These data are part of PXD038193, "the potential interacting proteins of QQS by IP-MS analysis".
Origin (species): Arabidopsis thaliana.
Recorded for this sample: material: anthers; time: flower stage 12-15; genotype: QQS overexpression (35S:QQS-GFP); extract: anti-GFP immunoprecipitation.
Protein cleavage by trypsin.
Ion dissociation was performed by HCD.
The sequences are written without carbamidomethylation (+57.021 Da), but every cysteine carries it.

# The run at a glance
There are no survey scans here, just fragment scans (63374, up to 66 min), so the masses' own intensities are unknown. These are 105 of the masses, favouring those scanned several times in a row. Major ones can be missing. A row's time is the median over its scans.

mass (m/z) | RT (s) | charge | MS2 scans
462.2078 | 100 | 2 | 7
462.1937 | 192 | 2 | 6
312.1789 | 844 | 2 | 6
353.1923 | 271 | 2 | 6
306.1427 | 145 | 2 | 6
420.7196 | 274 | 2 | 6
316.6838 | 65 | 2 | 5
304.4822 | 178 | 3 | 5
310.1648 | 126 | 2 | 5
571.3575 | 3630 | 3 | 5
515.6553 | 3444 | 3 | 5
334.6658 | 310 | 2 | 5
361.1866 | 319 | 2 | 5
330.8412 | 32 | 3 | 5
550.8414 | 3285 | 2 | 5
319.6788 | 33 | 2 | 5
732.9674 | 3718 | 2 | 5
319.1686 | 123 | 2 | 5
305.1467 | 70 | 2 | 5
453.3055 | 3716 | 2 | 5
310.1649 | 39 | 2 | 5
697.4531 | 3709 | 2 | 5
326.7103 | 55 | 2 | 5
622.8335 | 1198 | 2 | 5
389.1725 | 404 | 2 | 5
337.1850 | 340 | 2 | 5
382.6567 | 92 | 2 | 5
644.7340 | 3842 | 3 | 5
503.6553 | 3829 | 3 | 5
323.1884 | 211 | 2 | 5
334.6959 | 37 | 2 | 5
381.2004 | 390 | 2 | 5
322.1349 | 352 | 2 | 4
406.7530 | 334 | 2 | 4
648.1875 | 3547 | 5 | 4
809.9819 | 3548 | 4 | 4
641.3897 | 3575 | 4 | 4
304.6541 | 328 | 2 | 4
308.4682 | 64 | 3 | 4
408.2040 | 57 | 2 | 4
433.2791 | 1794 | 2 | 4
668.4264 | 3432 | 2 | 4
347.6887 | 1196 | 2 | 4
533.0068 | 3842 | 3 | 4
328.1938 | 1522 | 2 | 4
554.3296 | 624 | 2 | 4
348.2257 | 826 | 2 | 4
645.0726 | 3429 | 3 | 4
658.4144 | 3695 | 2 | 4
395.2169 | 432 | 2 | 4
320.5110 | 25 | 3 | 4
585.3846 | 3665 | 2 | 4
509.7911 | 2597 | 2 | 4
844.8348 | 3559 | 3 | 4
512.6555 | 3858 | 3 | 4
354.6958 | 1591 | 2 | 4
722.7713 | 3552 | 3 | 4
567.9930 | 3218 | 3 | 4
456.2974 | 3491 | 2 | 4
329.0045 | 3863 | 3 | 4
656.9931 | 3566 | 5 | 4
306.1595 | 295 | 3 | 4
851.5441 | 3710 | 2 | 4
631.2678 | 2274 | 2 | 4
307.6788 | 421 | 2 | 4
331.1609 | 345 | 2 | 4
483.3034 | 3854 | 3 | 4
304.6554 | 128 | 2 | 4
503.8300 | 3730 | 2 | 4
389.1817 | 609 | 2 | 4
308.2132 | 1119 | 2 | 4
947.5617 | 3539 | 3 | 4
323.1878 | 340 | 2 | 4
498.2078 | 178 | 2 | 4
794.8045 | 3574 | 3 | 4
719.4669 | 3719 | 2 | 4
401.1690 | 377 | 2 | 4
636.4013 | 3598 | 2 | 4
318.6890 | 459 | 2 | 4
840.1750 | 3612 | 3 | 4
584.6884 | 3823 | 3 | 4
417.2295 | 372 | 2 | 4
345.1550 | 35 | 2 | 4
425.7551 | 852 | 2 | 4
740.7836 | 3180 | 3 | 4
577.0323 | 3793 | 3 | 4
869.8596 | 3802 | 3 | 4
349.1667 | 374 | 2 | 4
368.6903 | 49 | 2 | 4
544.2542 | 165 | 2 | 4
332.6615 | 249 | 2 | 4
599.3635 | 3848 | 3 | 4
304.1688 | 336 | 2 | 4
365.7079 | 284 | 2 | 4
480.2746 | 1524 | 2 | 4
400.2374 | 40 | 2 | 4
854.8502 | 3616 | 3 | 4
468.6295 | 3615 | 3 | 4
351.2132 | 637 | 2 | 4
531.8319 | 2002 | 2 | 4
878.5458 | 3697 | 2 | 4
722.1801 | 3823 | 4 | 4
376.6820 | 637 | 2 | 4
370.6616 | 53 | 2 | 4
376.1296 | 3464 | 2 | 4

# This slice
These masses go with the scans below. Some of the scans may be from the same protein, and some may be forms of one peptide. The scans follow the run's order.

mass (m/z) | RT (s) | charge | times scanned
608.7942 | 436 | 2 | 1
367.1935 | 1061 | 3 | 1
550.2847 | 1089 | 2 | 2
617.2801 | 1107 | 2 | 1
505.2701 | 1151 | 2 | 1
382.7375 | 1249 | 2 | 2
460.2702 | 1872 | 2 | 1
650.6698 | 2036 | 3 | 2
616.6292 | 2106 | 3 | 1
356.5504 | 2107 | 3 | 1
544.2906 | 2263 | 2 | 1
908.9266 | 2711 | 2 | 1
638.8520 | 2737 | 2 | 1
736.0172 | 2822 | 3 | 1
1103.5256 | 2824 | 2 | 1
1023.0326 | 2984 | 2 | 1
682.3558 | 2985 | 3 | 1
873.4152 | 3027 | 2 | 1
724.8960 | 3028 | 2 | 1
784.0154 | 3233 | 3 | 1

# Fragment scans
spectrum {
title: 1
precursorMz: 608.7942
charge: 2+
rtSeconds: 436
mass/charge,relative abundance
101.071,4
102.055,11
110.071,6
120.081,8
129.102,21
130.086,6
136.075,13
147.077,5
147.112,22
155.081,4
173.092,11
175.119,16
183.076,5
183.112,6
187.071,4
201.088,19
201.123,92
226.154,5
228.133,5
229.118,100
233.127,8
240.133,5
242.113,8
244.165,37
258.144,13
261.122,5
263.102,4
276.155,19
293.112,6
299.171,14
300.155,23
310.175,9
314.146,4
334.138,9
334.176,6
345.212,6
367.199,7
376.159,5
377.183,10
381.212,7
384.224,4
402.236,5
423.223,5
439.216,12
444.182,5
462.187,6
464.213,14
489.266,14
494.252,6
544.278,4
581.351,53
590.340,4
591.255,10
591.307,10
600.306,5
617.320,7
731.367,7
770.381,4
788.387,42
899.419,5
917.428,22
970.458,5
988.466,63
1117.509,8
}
Match: VEAEGNQSGTPK
Conf.: 99%
Protein: Peptidyl-prolyl cis-trans isomerase CYP20-1 (CYP20-1, Q9SP02)
Peak assignments: 229.118 b2 | 201.123 a2 | 988.466 y10 | 788.387 y8 | 244.165 y2 | 300.155 b3 | 917.428 y9 | 147.112 y1 | 129.102 y1-H2O | 201.088 int(EA) | 489.266 y5 | 173.092 int(EA-CO) | 102.055 imm. E | 1117.509 y11 | 731.367 y7 | 617.320 y6 | 345.212 y3 | 130.086 y1-NH3 | 226.154 y2-H2O | 183.076 int(EA-H2O) | 402.236 y4 | 970.458 y10-H2O | 899.419 y9-H2O | 384.224 y4-H2O | 101.071 imm. Q | 770.381 y8-H2O | 187.071 int(EG)

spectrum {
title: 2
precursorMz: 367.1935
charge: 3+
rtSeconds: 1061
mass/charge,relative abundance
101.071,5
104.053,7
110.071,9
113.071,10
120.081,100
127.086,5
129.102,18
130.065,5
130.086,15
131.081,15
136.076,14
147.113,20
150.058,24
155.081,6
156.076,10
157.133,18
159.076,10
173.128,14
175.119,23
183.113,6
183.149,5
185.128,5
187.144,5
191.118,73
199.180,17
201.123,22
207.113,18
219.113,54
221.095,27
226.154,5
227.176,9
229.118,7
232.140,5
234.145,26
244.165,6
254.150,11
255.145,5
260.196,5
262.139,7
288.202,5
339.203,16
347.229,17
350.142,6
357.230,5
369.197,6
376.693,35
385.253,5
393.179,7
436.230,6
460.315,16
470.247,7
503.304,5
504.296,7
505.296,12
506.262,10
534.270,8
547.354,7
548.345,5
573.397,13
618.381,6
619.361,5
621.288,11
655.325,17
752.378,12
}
Match: LSFPGQTGHR
Conf.: 98%
Protein: Aspartyl protease family protein 2 (APF2, Q9LNJ3)
Peak assignments: 120.081 imm. F | 376.693 y7++ | 175.119 y1 | 201.123 b2 | 655.325 y6 | 173.128 a2 | 752.378 y7 | 110.071 imm. H | 470.247 y4 | 183.113 b2-H2O | 369.197 y3 | 101.071 imm. Q

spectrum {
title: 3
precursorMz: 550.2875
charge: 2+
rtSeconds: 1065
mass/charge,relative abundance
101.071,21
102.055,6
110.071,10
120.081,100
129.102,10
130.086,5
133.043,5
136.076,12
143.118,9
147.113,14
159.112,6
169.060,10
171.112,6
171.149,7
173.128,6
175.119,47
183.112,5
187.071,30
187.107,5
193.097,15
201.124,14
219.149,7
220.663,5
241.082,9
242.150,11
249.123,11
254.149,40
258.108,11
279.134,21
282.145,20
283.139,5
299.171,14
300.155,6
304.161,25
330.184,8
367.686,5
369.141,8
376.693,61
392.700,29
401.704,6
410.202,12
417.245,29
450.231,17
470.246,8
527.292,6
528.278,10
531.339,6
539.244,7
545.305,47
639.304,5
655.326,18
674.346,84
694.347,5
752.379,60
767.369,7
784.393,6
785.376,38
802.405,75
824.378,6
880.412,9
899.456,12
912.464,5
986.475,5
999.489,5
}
The same neutral mass as scan 2, in a different charge state and at about the same time. The peaks in common include scan 2's b2, y1, y4, y6, y7 and y7++.
Match: LSFPGQTGHR
Conf.: 99%
Protein: Aspartyl protease family protein 2 (APF2, Q9LNJ3)
Peak assignments: 120.081 imm. F | 376.693 y7++ | 752.379 y7 | 175.119 y1 | 101.071 imm. Q | 655.326 y6 | 450.231 y8++ | 201.124 b2 | 899.456 y8 | 110.071 imm. H | 330.184 b3-H2O | 470.246 y4 | 173.128 a2 | 183.112 b2-H2O | 283.139 int(PGQ) | 986.475 y9 | 367.686 y7-H2O++
Further peaks fit a co-eluting peptide: EGIQEQLER [z=2] - 187.071 b2 | 300.155 b3 | 304.161 y2 | 417.245 y3 | 545.305 y4 | 674.346 y5 | 802.405 y6

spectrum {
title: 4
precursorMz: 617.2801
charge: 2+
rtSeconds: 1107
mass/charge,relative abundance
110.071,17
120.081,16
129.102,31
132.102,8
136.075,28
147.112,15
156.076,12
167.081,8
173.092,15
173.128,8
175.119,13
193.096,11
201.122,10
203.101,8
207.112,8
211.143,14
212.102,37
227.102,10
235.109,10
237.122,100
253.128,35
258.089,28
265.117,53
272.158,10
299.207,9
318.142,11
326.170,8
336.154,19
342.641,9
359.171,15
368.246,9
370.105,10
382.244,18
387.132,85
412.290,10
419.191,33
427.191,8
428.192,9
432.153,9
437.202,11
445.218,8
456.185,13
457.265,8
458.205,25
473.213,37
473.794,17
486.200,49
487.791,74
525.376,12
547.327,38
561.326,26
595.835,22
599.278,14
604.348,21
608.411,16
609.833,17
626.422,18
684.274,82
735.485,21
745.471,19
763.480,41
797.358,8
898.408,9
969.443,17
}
Match: TYATIPCSSPH
Conf.: 99%
Protein: Aspartyl protease family protein 2 (APF2, Q9LNJ3)
Peak assignments: 237.122 a2 | 684.274 y6 | 265.117 b2 | 253.128 y2 | 419.191 b4-H2O | 136.075 imm. Y | 458.205 int(IPCS) | 336.154 b3 | 969.443 y9 | 110.071 imm. H | 156.076 y1 | 437.202 b4 | 318.142 b3-H2O | 432.153 int(PCSS) | 342.641 y6++ | 898.408 y8 | 797.358 y7 | 427.191 y4

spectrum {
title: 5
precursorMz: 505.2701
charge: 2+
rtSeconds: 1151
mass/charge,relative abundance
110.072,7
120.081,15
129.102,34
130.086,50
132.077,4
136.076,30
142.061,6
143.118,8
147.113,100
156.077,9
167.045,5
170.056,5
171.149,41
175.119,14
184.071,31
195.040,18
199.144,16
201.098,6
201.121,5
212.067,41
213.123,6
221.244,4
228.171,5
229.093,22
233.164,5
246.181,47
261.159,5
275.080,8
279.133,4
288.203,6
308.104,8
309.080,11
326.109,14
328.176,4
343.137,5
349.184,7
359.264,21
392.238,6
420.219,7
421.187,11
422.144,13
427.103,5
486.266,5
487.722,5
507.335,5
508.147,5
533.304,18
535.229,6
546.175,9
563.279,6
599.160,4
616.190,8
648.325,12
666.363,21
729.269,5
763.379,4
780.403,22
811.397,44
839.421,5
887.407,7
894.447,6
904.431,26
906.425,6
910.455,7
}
Match: VVYDLASSR
Conf.: 99%
Protein: Aspartyl protease family protein 2 (APF2, Q9LNJ3)
Peak assignments: 811.397 y7 | 171.149 a2 | 136.076 imm. Y | 533.304 y5 | 199.144 b2 | 175.119 y1 | 648.325 y6 | 420.219 y4 | 910.455 y8 | 349.184 y3

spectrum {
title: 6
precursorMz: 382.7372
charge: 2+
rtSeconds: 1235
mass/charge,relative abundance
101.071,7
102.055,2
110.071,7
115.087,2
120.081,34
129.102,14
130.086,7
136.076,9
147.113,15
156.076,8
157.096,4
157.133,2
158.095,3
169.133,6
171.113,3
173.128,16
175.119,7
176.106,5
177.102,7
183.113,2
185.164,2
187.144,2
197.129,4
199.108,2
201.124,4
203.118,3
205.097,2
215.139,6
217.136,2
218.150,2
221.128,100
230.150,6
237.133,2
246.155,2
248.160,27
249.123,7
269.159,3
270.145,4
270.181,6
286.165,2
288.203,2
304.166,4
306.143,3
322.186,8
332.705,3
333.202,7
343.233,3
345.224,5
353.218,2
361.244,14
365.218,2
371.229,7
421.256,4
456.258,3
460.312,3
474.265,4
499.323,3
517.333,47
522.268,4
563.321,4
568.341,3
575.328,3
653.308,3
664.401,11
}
Match: no confident match

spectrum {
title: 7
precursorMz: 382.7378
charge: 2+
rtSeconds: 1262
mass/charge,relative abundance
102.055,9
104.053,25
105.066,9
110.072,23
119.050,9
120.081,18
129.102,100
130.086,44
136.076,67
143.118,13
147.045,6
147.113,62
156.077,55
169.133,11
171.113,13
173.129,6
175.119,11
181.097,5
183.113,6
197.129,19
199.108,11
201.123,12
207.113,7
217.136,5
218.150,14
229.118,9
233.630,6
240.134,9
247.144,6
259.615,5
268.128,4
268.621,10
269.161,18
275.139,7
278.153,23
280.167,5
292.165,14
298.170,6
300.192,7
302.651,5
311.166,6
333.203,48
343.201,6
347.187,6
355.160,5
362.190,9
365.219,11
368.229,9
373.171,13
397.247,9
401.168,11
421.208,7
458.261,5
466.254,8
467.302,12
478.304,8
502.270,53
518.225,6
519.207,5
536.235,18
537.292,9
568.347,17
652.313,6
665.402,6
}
Match: VPTVVLH
Conf.: 99%
Protein: Aspartyl protease family protein 2 (APF2, Q9LNJ3)
Peak assignments: 156.077 y1 | 333.203 y6++ | 110.072 imm. H | 197.129 b2 | 269.161 y2 | 568.347 y5 | 467.302 y4 | 169.133 a2 | 368.229 y3 | 397.247 b4 | 478.304 b5-H2O | 300.192 int(TVV) | 665.402 y6 | 280.167 b3-H2O

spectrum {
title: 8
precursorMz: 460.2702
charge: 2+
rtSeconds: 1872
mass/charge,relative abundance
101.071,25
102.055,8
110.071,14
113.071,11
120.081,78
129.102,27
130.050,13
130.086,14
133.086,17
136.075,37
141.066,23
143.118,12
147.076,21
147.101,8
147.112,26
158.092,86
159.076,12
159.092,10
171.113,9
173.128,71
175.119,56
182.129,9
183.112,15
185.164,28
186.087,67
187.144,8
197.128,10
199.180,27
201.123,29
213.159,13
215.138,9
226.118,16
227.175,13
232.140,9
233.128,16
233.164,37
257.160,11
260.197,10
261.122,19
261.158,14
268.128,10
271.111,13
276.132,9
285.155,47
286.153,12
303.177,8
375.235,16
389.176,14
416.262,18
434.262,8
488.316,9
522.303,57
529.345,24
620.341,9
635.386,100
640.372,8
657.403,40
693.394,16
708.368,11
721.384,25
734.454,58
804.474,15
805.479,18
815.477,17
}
Match: NAVLFTVR
Conf.: 99%
Protein: Mitochondrial carnitine/acylcarnitine carrier-like protein (BOU, Q93XM7)
Peak assignments: 635.386 y5 | 158.092 a2 | 120.081 imm. F | 173.128 int(TV-CO) | 186.087 b2 | 734.454 y6 | 522.303 y4 | 175.119 y1 | 285.155 b3 | 233.164 int(LF-CO) | 201.123 int(TV) | 185.164 int(VL-CO) | 375.235 y3 | 183.112 int(TV-H2O) | 261.158 int(LF) | 213.159 int(VL) | 143.118 int(AV-CO) | 257.160 a3 | 268.128 b3-NH3 | 171.113 int(AV)

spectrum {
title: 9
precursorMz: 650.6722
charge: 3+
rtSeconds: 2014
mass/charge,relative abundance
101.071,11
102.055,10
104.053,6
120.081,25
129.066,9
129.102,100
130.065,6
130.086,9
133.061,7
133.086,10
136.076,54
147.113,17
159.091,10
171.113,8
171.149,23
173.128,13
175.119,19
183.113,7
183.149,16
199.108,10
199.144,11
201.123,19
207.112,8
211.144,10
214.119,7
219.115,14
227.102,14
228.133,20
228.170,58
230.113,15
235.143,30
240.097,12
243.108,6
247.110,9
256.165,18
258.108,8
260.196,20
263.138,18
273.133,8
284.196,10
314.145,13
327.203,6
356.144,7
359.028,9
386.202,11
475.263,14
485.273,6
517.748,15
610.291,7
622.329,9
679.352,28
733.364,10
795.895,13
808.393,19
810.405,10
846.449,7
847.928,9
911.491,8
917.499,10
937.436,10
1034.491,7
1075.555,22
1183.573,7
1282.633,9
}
Match: YVVKPIESPEEGFSVNR
Conf.: 99%
Protein: Phosphoinositide phosphatase SAC8 (SAC8, Q96328)
Peak assignments: 136.076 imm. Y | 235.143 a2 | 679.352 y6 | 120.081 imm. F | 175.119 y1 | 808.393 y7 | 263.138 b2 | 517.748 y9++ | 475.263 y4 | 937.436 y8 | 102.055 imm. E | 622.329 y5 | 1034.491 y9 | 356.144 int(PEE)

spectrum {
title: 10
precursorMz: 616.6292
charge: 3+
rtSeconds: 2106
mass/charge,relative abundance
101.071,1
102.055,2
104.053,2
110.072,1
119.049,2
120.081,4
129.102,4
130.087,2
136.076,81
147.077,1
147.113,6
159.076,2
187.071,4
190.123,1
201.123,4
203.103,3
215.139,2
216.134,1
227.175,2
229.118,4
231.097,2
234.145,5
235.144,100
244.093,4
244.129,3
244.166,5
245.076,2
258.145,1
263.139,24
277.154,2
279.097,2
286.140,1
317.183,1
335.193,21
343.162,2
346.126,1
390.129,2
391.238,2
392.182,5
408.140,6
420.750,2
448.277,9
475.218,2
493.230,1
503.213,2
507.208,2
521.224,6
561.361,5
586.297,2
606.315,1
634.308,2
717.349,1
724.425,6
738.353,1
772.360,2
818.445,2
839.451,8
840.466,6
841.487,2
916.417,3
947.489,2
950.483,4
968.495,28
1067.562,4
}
Match: SSSVVSGLSQGSGEYFTR
Conf.: 55%
Also possible: DEYIFECIRWKCK isolated at M+1 (5%)
More than one sequence is compatible with the scan.
Protein: Aspartyl protease family protein 2 (APF2, Q9LNJ3), if the peptide is right
Peak assignments, taking the likeliest candidate: 136.076 imm. Y | 244.093 b3-H2O | 120.081 imm. F | 244.129 int(VSG) | 916.417 y8 | 343.162 b4-H2O | 102.055 imm. E | 772.360 y6 | 586.297 y4 | 101.071 imm. Q | 147.077 a2 | 258.145 int(SGL)

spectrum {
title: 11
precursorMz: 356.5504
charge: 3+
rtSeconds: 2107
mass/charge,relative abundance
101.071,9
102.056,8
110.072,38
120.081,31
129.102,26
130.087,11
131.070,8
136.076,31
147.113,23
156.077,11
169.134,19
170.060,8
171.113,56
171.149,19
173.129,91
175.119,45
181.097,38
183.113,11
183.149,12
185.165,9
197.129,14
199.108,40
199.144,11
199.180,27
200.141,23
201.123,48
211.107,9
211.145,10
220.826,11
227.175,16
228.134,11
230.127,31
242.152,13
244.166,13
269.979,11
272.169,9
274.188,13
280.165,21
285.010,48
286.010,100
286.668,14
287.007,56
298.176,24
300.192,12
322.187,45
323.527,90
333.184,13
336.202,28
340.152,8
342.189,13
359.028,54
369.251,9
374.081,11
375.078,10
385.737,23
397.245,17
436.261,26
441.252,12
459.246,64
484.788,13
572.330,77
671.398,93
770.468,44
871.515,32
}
Against scan 7, the neutral mass is about 303.17 Da heavier. The peaks in common include that scan's b2 and b4. Moved by the same mass: scan 7's y1 to 459.246 (y3 here), y2 to 572.330 (y4 here), y3 to 671.398 (y5 here), y4 to 770.468 (y6 here), y5 to 871.515 (y7 here).
Match: VPTVVLHFR
Conf.: 99%
Protein: Aspartyl protease family protein 2 (APF2, Q9LNJ3)
Peak assignments: 671.398 y5 | 323.527 y8+++ | 572.330 y4 | 459.246 y3 | 322.187 y2 | 175.119 y1 | 770.468 y6 | 110.072 imm. H | 871.515 y7 | 230.127 y3++ | 120.081 imm. F | 336.202 y5++ | 436.261 y7++ | 298.176 b3 | 385.737 y6++ | 280.165 b3-H2O | 169.134 a2 | 397.245 b4 | 286.668 y4++ | 197.129 b2 | 484.788 y8++ | 300.192 int(TVV) | 369.251 a4

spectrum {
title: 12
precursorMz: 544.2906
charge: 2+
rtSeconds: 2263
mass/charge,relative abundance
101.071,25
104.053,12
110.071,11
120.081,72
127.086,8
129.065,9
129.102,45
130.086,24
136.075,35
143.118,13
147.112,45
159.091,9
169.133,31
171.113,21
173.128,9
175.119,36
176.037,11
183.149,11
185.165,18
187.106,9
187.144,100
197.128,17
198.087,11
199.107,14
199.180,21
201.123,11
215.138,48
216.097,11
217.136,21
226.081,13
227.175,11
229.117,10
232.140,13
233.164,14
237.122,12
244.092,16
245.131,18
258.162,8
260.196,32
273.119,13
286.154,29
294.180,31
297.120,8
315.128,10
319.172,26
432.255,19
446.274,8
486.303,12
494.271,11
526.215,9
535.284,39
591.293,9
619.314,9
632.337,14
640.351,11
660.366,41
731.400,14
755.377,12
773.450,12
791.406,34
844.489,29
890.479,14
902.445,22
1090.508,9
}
Match: QDALDLISGR
Conf.: 99%
Protein: Phosphoinositide phosphatase SAC8 (SAC8, Q96328)
Peak assignments: 660.366 y6 | 535.284 p-H2O++ | 175.119 y1 | 844.489 y8 | 319.172 y3 | 101.071 a1 | 432.255 y4 | 244.092 b2 | 232.140 y2 | 226.081 b2-H2O | 773.450 y7 | 216.097 a2 | 315.128 b3 | 526.215 b5-NH3 | 297.120 b3-H2O

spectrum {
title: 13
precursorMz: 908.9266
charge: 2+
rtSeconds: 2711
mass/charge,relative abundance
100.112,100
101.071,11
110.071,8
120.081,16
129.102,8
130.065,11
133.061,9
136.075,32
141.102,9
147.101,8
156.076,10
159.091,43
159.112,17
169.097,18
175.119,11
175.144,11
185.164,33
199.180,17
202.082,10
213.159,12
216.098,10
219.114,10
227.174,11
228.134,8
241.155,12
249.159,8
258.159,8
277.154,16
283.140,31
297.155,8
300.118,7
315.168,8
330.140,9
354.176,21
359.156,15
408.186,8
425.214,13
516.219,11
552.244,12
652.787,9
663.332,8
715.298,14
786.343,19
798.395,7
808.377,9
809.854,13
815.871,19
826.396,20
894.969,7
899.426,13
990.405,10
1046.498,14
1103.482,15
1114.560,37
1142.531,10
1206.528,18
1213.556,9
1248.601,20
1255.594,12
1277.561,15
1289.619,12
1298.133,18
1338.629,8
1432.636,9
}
Match: SVPANAACFLAYEM[+15.9949]TR
Conf.: 99%
Protein: Mitochondrial carnitine/acylcarnitine carrier-like protein (BOU, Q93XM7)
Peak assignments: 136.075 imm. Y | 283.140 int(PAN) | 354.176 int(PANA) | 815.871 y14++ | 786.343 y6 | 169.097 b2-H2O | 1206.528 y9 | 159.112 a2 | 120.081 imm. F | 1277.561 y10 | 715.298 y5 | 1046.498 y8 | 425.214 int(PANAA) | 899.426 y7 | 552.244 y4 | 175.119 y1 | 1142.531 y9-CH4SO | 258.159 y2-H2O

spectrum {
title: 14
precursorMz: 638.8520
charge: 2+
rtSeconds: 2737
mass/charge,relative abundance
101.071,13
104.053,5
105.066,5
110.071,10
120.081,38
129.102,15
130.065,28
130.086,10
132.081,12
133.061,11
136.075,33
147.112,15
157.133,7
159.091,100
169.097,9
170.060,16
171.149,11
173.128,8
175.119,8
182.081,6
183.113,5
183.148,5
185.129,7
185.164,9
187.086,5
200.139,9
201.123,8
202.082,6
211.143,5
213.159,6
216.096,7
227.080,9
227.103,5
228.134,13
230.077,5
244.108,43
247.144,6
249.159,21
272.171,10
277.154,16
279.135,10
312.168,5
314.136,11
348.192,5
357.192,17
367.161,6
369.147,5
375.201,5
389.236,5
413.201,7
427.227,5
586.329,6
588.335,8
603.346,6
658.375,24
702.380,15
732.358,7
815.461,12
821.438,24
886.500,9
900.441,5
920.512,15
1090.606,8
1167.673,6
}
Match: WGIVYPTDVVK
Conf.: 99%
Protein: Mitochondrial carnitine/acylcarnitine carrier-like protein (BOU, Q93XM7)
Peak assignments: 159.091 imm. W | 244.108 b2 | 136.075 imm. Y | 658.375 y6 | 821.438 y7 | 357.192 b3 | 920.512 y8 | 147.112 y1 | 129.102 y1-H2O | 314.136 int(PTD) | 130.086 y1-NH3 | 1090.606 y10 | 413.201 int(PTDV)

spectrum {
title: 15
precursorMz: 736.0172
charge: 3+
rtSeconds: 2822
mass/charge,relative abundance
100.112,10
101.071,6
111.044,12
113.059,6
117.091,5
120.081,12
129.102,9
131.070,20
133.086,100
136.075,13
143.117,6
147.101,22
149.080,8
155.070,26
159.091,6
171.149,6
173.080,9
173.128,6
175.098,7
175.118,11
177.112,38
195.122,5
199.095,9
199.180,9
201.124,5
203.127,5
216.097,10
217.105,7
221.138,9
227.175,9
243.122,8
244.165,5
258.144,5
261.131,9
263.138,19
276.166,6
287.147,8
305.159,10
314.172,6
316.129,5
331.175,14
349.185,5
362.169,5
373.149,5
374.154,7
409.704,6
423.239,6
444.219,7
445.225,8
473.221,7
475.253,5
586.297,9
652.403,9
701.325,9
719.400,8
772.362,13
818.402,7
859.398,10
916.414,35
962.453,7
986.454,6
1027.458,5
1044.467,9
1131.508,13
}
Match: PGGFSSSVVSGLSQGSGEYFTR
Conf.: 99%
Protein: Aspartyl protease family protein 2 (APF2, Q9LNJ3)
Peak assignments: 916.414 y8 | 1131.508 y10 | 136.075 imm. Y | 772.362 y6 | 120.081 imm. F | 175.118 y1 | 859.398 y7 | 1044.467 y9 | 586.297 y4 | 701.325 b8-H2O | 962.453 b11 | 818.402 b9 | 101.071 imm. Q | 423.239 y3 | 276.166 y2 | 258.144 int(SGL) | 1027.458 y9-NH3

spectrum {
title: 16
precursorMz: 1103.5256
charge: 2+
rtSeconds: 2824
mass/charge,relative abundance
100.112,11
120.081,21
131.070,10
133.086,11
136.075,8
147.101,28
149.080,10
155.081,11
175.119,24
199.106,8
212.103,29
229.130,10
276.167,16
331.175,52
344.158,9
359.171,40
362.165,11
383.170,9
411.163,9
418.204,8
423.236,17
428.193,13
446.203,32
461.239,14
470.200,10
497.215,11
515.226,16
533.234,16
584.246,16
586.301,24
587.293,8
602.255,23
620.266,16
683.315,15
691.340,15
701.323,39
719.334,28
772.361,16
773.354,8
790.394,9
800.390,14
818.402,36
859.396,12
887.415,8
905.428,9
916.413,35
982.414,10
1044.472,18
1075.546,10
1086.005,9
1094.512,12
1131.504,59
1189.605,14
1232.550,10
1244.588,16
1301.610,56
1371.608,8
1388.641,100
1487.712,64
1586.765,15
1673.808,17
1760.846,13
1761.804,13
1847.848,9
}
Same neutral mass as scan 15, in a different charge state and at about the same time. Recurring here: that scan's y2, y3, y4, y6, y7, y8, y9 and y10.
Match: PGGFSSSVVSGLSQGSGEYFTR
Conf.: 99%
Protein: Aspartyl protease family protein 2 (APF2, Q9LNJ3)
Peak assignments: 1388.641 y13 | 1487.712 y14 | 1131.504 y10 | 1301.610 y12 | 331.175 a4 | 359.171 b4 | 701.323 b8-H2O | 818.402 b9 | 916.413 y8 | 446.203 b5 | 212.103 b3 | 719.334 b8 | 175.119 y1 | 586.301 y4 | 602.255 b7-H2O | 120.081 imm. F | 1044.472 y9 | 1673.808 y16 | 423.236 y3 | 1244.588 y11 | 515.226 b6-H2O | 533.234 b6 | 772.361 y6 | 620.266 b7 | 276.167 y2 | 1586.765 y15 | 691.340 a8 | 800.390 b9-H2O | 1760.846 y17 | 428.193 b5-H2O | 1094.512 p-H2O++ | 859.396 y7 | 155.081 b2 | 1075.546 b12 | 905.428 b10 | 1371.608 y13-NH3 | 136.075 imm. Y

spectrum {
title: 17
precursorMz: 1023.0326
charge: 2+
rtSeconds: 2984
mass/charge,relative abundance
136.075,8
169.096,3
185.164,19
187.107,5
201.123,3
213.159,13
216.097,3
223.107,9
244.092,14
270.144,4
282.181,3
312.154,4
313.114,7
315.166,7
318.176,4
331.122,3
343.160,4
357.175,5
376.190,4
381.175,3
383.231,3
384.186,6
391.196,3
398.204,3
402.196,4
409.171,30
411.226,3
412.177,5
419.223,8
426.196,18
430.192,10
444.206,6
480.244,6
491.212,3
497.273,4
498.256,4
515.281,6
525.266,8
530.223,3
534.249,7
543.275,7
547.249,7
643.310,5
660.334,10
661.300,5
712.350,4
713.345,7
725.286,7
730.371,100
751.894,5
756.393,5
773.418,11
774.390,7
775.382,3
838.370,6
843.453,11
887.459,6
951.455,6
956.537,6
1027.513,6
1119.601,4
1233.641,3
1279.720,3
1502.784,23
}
Match: GADVSLPATNYLIPVDTNGK
Conf.: 99%
Protein: Aspartyl protease family protein 2 (APF2, Q9LNJ3)
Peak assignments: 730.371 y7 | 1502.784 y14 | 244.092 b3 | 843.453 y8 | 660.334 int(PATNYL) | 430.192 b5 | 525.266 b6-H2O | 136.075 imm. Y | 419.223 y4 | 534.249 y5 | 313.114 int(DTN-H2O) | 315.166 a4 | 713.345 y7-NH3 | 547.249 int(PATNY) | 543.275 b6 | 384.186 int(PATN) | 956.537 y9 | 515.281 a6 | 751.894 y14++ | 187.107 y2-NH3 | 412.177 b5-H2O | 312.154 int(PVD) | 343.160 b4 | 1119.601 y10 | 402.196 y4-NH3 | 318.176 y3 | 270.144 int(PAT) | 1233.641 y11 | 169.096 int(PA) | 331.122 int(DTN) | 282.181 int(LPA) | 201.123 int(SL) | 391.196 int(NYL) | 383.231 int(LPAT) | 216.097 a3

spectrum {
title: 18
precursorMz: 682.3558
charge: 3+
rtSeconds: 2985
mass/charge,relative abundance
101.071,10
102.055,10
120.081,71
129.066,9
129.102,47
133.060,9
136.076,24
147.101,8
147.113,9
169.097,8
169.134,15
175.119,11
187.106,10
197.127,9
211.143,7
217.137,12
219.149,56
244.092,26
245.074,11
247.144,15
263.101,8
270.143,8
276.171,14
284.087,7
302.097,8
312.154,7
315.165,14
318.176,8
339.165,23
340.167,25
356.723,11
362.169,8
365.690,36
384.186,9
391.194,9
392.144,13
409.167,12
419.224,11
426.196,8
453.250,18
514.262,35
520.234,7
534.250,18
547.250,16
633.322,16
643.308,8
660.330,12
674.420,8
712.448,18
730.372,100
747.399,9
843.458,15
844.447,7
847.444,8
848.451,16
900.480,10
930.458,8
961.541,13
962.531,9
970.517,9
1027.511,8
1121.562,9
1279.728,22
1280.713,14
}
The same neutral mass as scan 17, in a different charge state and at about the same time. The peaks in common include scan 17's b3, y3, y4, y5, y7 and y8.
Match: GADVSLPATNYLIPVDTNGK
Conf.: 90%
Protein: Aspartyl protease family protein 2 (APF2, Q9LNJ3)
Peak assignments: 730.372 y7 | 129.102 y1-H2O | 365.690 y7++ | 244.092 b3 | 136.076 imm. Y | 534.250 y5 | 547.250 int(PATNY) | 633.322 y6 | 843.458 y8 | 660.330 int(PATNYL) | 419.224 y4 | 187.106 y2-NH3 | 101.071 a2 | 129.066 b2 | 147.113 y1 | 384.186 int(PATN) | 391.194 int(NYL) | 318.176 y3 | 270.143 int(PAT) | 312.154 int(PVD)

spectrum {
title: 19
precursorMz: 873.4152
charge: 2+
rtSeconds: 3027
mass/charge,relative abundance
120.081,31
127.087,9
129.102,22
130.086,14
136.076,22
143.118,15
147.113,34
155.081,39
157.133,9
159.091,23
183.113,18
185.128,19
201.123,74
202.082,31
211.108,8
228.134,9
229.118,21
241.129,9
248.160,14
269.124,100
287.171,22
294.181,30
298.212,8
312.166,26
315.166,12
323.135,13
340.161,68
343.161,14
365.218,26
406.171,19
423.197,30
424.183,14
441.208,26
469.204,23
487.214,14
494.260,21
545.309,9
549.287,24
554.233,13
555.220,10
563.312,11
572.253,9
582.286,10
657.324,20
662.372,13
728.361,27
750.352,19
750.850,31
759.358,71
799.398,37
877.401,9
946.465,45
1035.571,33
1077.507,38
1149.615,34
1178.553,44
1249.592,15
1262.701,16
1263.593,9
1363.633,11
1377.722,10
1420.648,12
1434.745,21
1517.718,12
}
Match: EVPGNATMFAAYEAFK
Conf.: 99%
Protein: Mitochondrial carnitine/acylcarnitine carrier-like protein (BOU, Q93XM7)
Peak assignments: 269.124 int(PGN) | 201.123 a2 | 759.358 y14++ | 340.161 int(PGNA) | 946.465 y8 | 1178.553 y10 | 155.081 int(PG) | 1077.507 y9 | 799.398 y7 | 147.113 y1 | 750.850 y14-NH3++ | 120.081 imm. F | 294.181 y2 | 728.361 y6 | 441.208 int(PGNAT) | 365.218 y3 | 136.076 imm. Y | 129.102 y1-H2O | 229.118 b2 | 494.260 y4 | 657.324 y5 | 750.352 y14-H2O++ | 1249.592 y11 | 130.086 y1-NH3 | 1420.648 y13 | 1517.718 y14 | 1363.633 y12 | 127.087 int(PG-CO) | 572.253 int(PGNATM) | 211.108 b2-H2O

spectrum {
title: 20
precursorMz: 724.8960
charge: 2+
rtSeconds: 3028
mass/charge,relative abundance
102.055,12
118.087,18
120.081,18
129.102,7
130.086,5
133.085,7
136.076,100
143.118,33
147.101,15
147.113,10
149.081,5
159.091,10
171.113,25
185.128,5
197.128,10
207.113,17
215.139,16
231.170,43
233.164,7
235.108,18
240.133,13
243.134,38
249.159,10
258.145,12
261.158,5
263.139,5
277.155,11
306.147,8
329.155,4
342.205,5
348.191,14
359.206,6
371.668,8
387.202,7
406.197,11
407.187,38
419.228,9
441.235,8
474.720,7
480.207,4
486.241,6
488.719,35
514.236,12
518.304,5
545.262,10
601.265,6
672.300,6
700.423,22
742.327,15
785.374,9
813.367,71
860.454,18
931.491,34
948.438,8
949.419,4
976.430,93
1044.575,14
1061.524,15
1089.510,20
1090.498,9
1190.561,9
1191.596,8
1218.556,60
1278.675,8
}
Match: AVSFLACPTELIK
Conf.: 99%
Protein: Mitochondrial carnitine/acylcarnitine carrier-like protein (BOU, Q93XM7)
Peak assignments: 931.491 y8 | 143.118 a2 | 171.113 b2 | 700.423 y6 | 860.454 y7 | 120.081 imm. F | 348.191 int(SFL) | 1044.575 y9 | 240.133 b3-H2O | 102.055 imm. E | 258.145 b3 | 147.113 y1 | 419.228 int(SFLA) | 441.235 int(PTEL) | 1278.675 y11 | 387.202 b4-H2O | 129.102 y1-H2O | 130.086 y1-NH3 | 342.205 y6-NH3++

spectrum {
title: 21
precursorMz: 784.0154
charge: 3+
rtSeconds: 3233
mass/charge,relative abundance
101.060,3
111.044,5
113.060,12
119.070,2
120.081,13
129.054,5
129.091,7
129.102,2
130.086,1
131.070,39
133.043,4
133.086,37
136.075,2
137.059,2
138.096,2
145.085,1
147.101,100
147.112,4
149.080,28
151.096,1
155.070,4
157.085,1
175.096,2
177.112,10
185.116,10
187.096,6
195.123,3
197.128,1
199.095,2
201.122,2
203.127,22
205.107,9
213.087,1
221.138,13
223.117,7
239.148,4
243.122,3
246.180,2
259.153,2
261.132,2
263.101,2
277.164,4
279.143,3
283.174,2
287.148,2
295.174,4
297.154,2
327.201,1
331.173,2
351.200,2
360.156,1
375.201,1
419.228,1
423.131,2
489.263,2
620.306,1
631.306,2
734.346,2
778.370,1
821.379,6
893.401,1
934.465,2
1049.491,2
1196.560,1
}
Match: APDFSLFDTCFDLSNMNEVK
Conf.: 90%
Protein: Aspartyl protease family protein 2 (APF2, Q9LNJ3)
Peak assignments: 120.081 imm. F | 821.379 y7 | 133.043 imm. C(cam) | 147.112 y1 | 1049.491 y9 | 734.346 y6 | 934.465 y8 | 631.306 b6 | 489.263 y4 | 246.180 y2 | 129.102 y1-H2O | 893.401 b8 | 130.086 y1-NH3 | 620.306 y5 | 1196.560 y10 | 778.370 b7

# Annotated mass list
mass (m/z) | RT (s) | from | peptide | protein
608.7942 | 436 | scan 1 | VEAEGNQSGTPK | CYP20-1
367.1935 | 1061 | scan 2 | LSFPGQTGHR | APF2
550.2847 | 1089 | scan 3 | LSFPGQTGHR | APF2
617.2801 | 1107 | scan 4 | TYATIPCSSPH | APF2
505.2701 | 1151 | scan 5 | VVYDLASSR | APF2
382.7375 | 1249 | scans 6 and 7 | VPTVVLH | APF2
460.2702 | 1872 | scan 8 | NAVLFTVR | BOU
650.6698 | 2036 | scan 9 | YVVKPIESPEEGFSVNR | SAC8
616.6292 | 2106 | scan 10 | SSSVVSGLSQGSGEYFTR (uncertain) | APF2, if the peptide is right
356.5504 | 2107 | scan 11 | VPTVVLHFR | APF2
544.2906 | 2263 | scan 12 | QDALDLISGR | SAC8
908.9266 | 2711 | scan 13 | SVPANAACFLAYEM[+15.9949]TR | BOU
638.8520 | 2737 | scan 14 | WGIVYPTDVVK | BOU
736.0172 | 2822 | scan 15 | PGGFSSSVVSGLSQGSGEYFTR | APF2
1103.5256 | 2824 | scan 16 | PGGFSSSVVSGLSQGSGEYFTR | APF2
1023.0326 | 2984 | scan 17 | GADVSLPATNYLIPVDTNGK | APF2
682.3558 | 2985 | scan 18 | GADVSLPATNYLIPVDTNGK | APF2
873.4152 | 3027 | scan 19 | EVPGNATMFAAYEAFK | BOU
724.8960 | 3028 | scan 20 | AVSFLACPTELIK | BOU
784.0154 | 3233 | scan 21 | APDFSLFDTCFDLSNMNEVK | APF2

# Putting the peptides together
- Scans 2, 3, 4, 5, 7, 11, 15, 16, 17, 18 and 21: 8 peptides of Aspartyl protease family protein 2 (APF2, Q9LNJ3). These scans cover residues 124-145, 191-201, 274-283, 395-443 and 468-476 of its 485 residues. Scan 10 may belong here too.
- Scans 8, 13, 14, 19 and 20: 5 peptides of Mitochondrial carnitine/acylcarnitine carrier-like protein (BOU, Q93XM7). These scans cover residues 80-87, 117-129, 184-199, 228-238 and 281-296 of its 300 residues.
- Scans 9 and 12: 2 peptides of Phosphoinositide phosphatase SAC8 (SAC8, Q96328). These scans cover residues 25-41 and 496-505 of its 588 residues.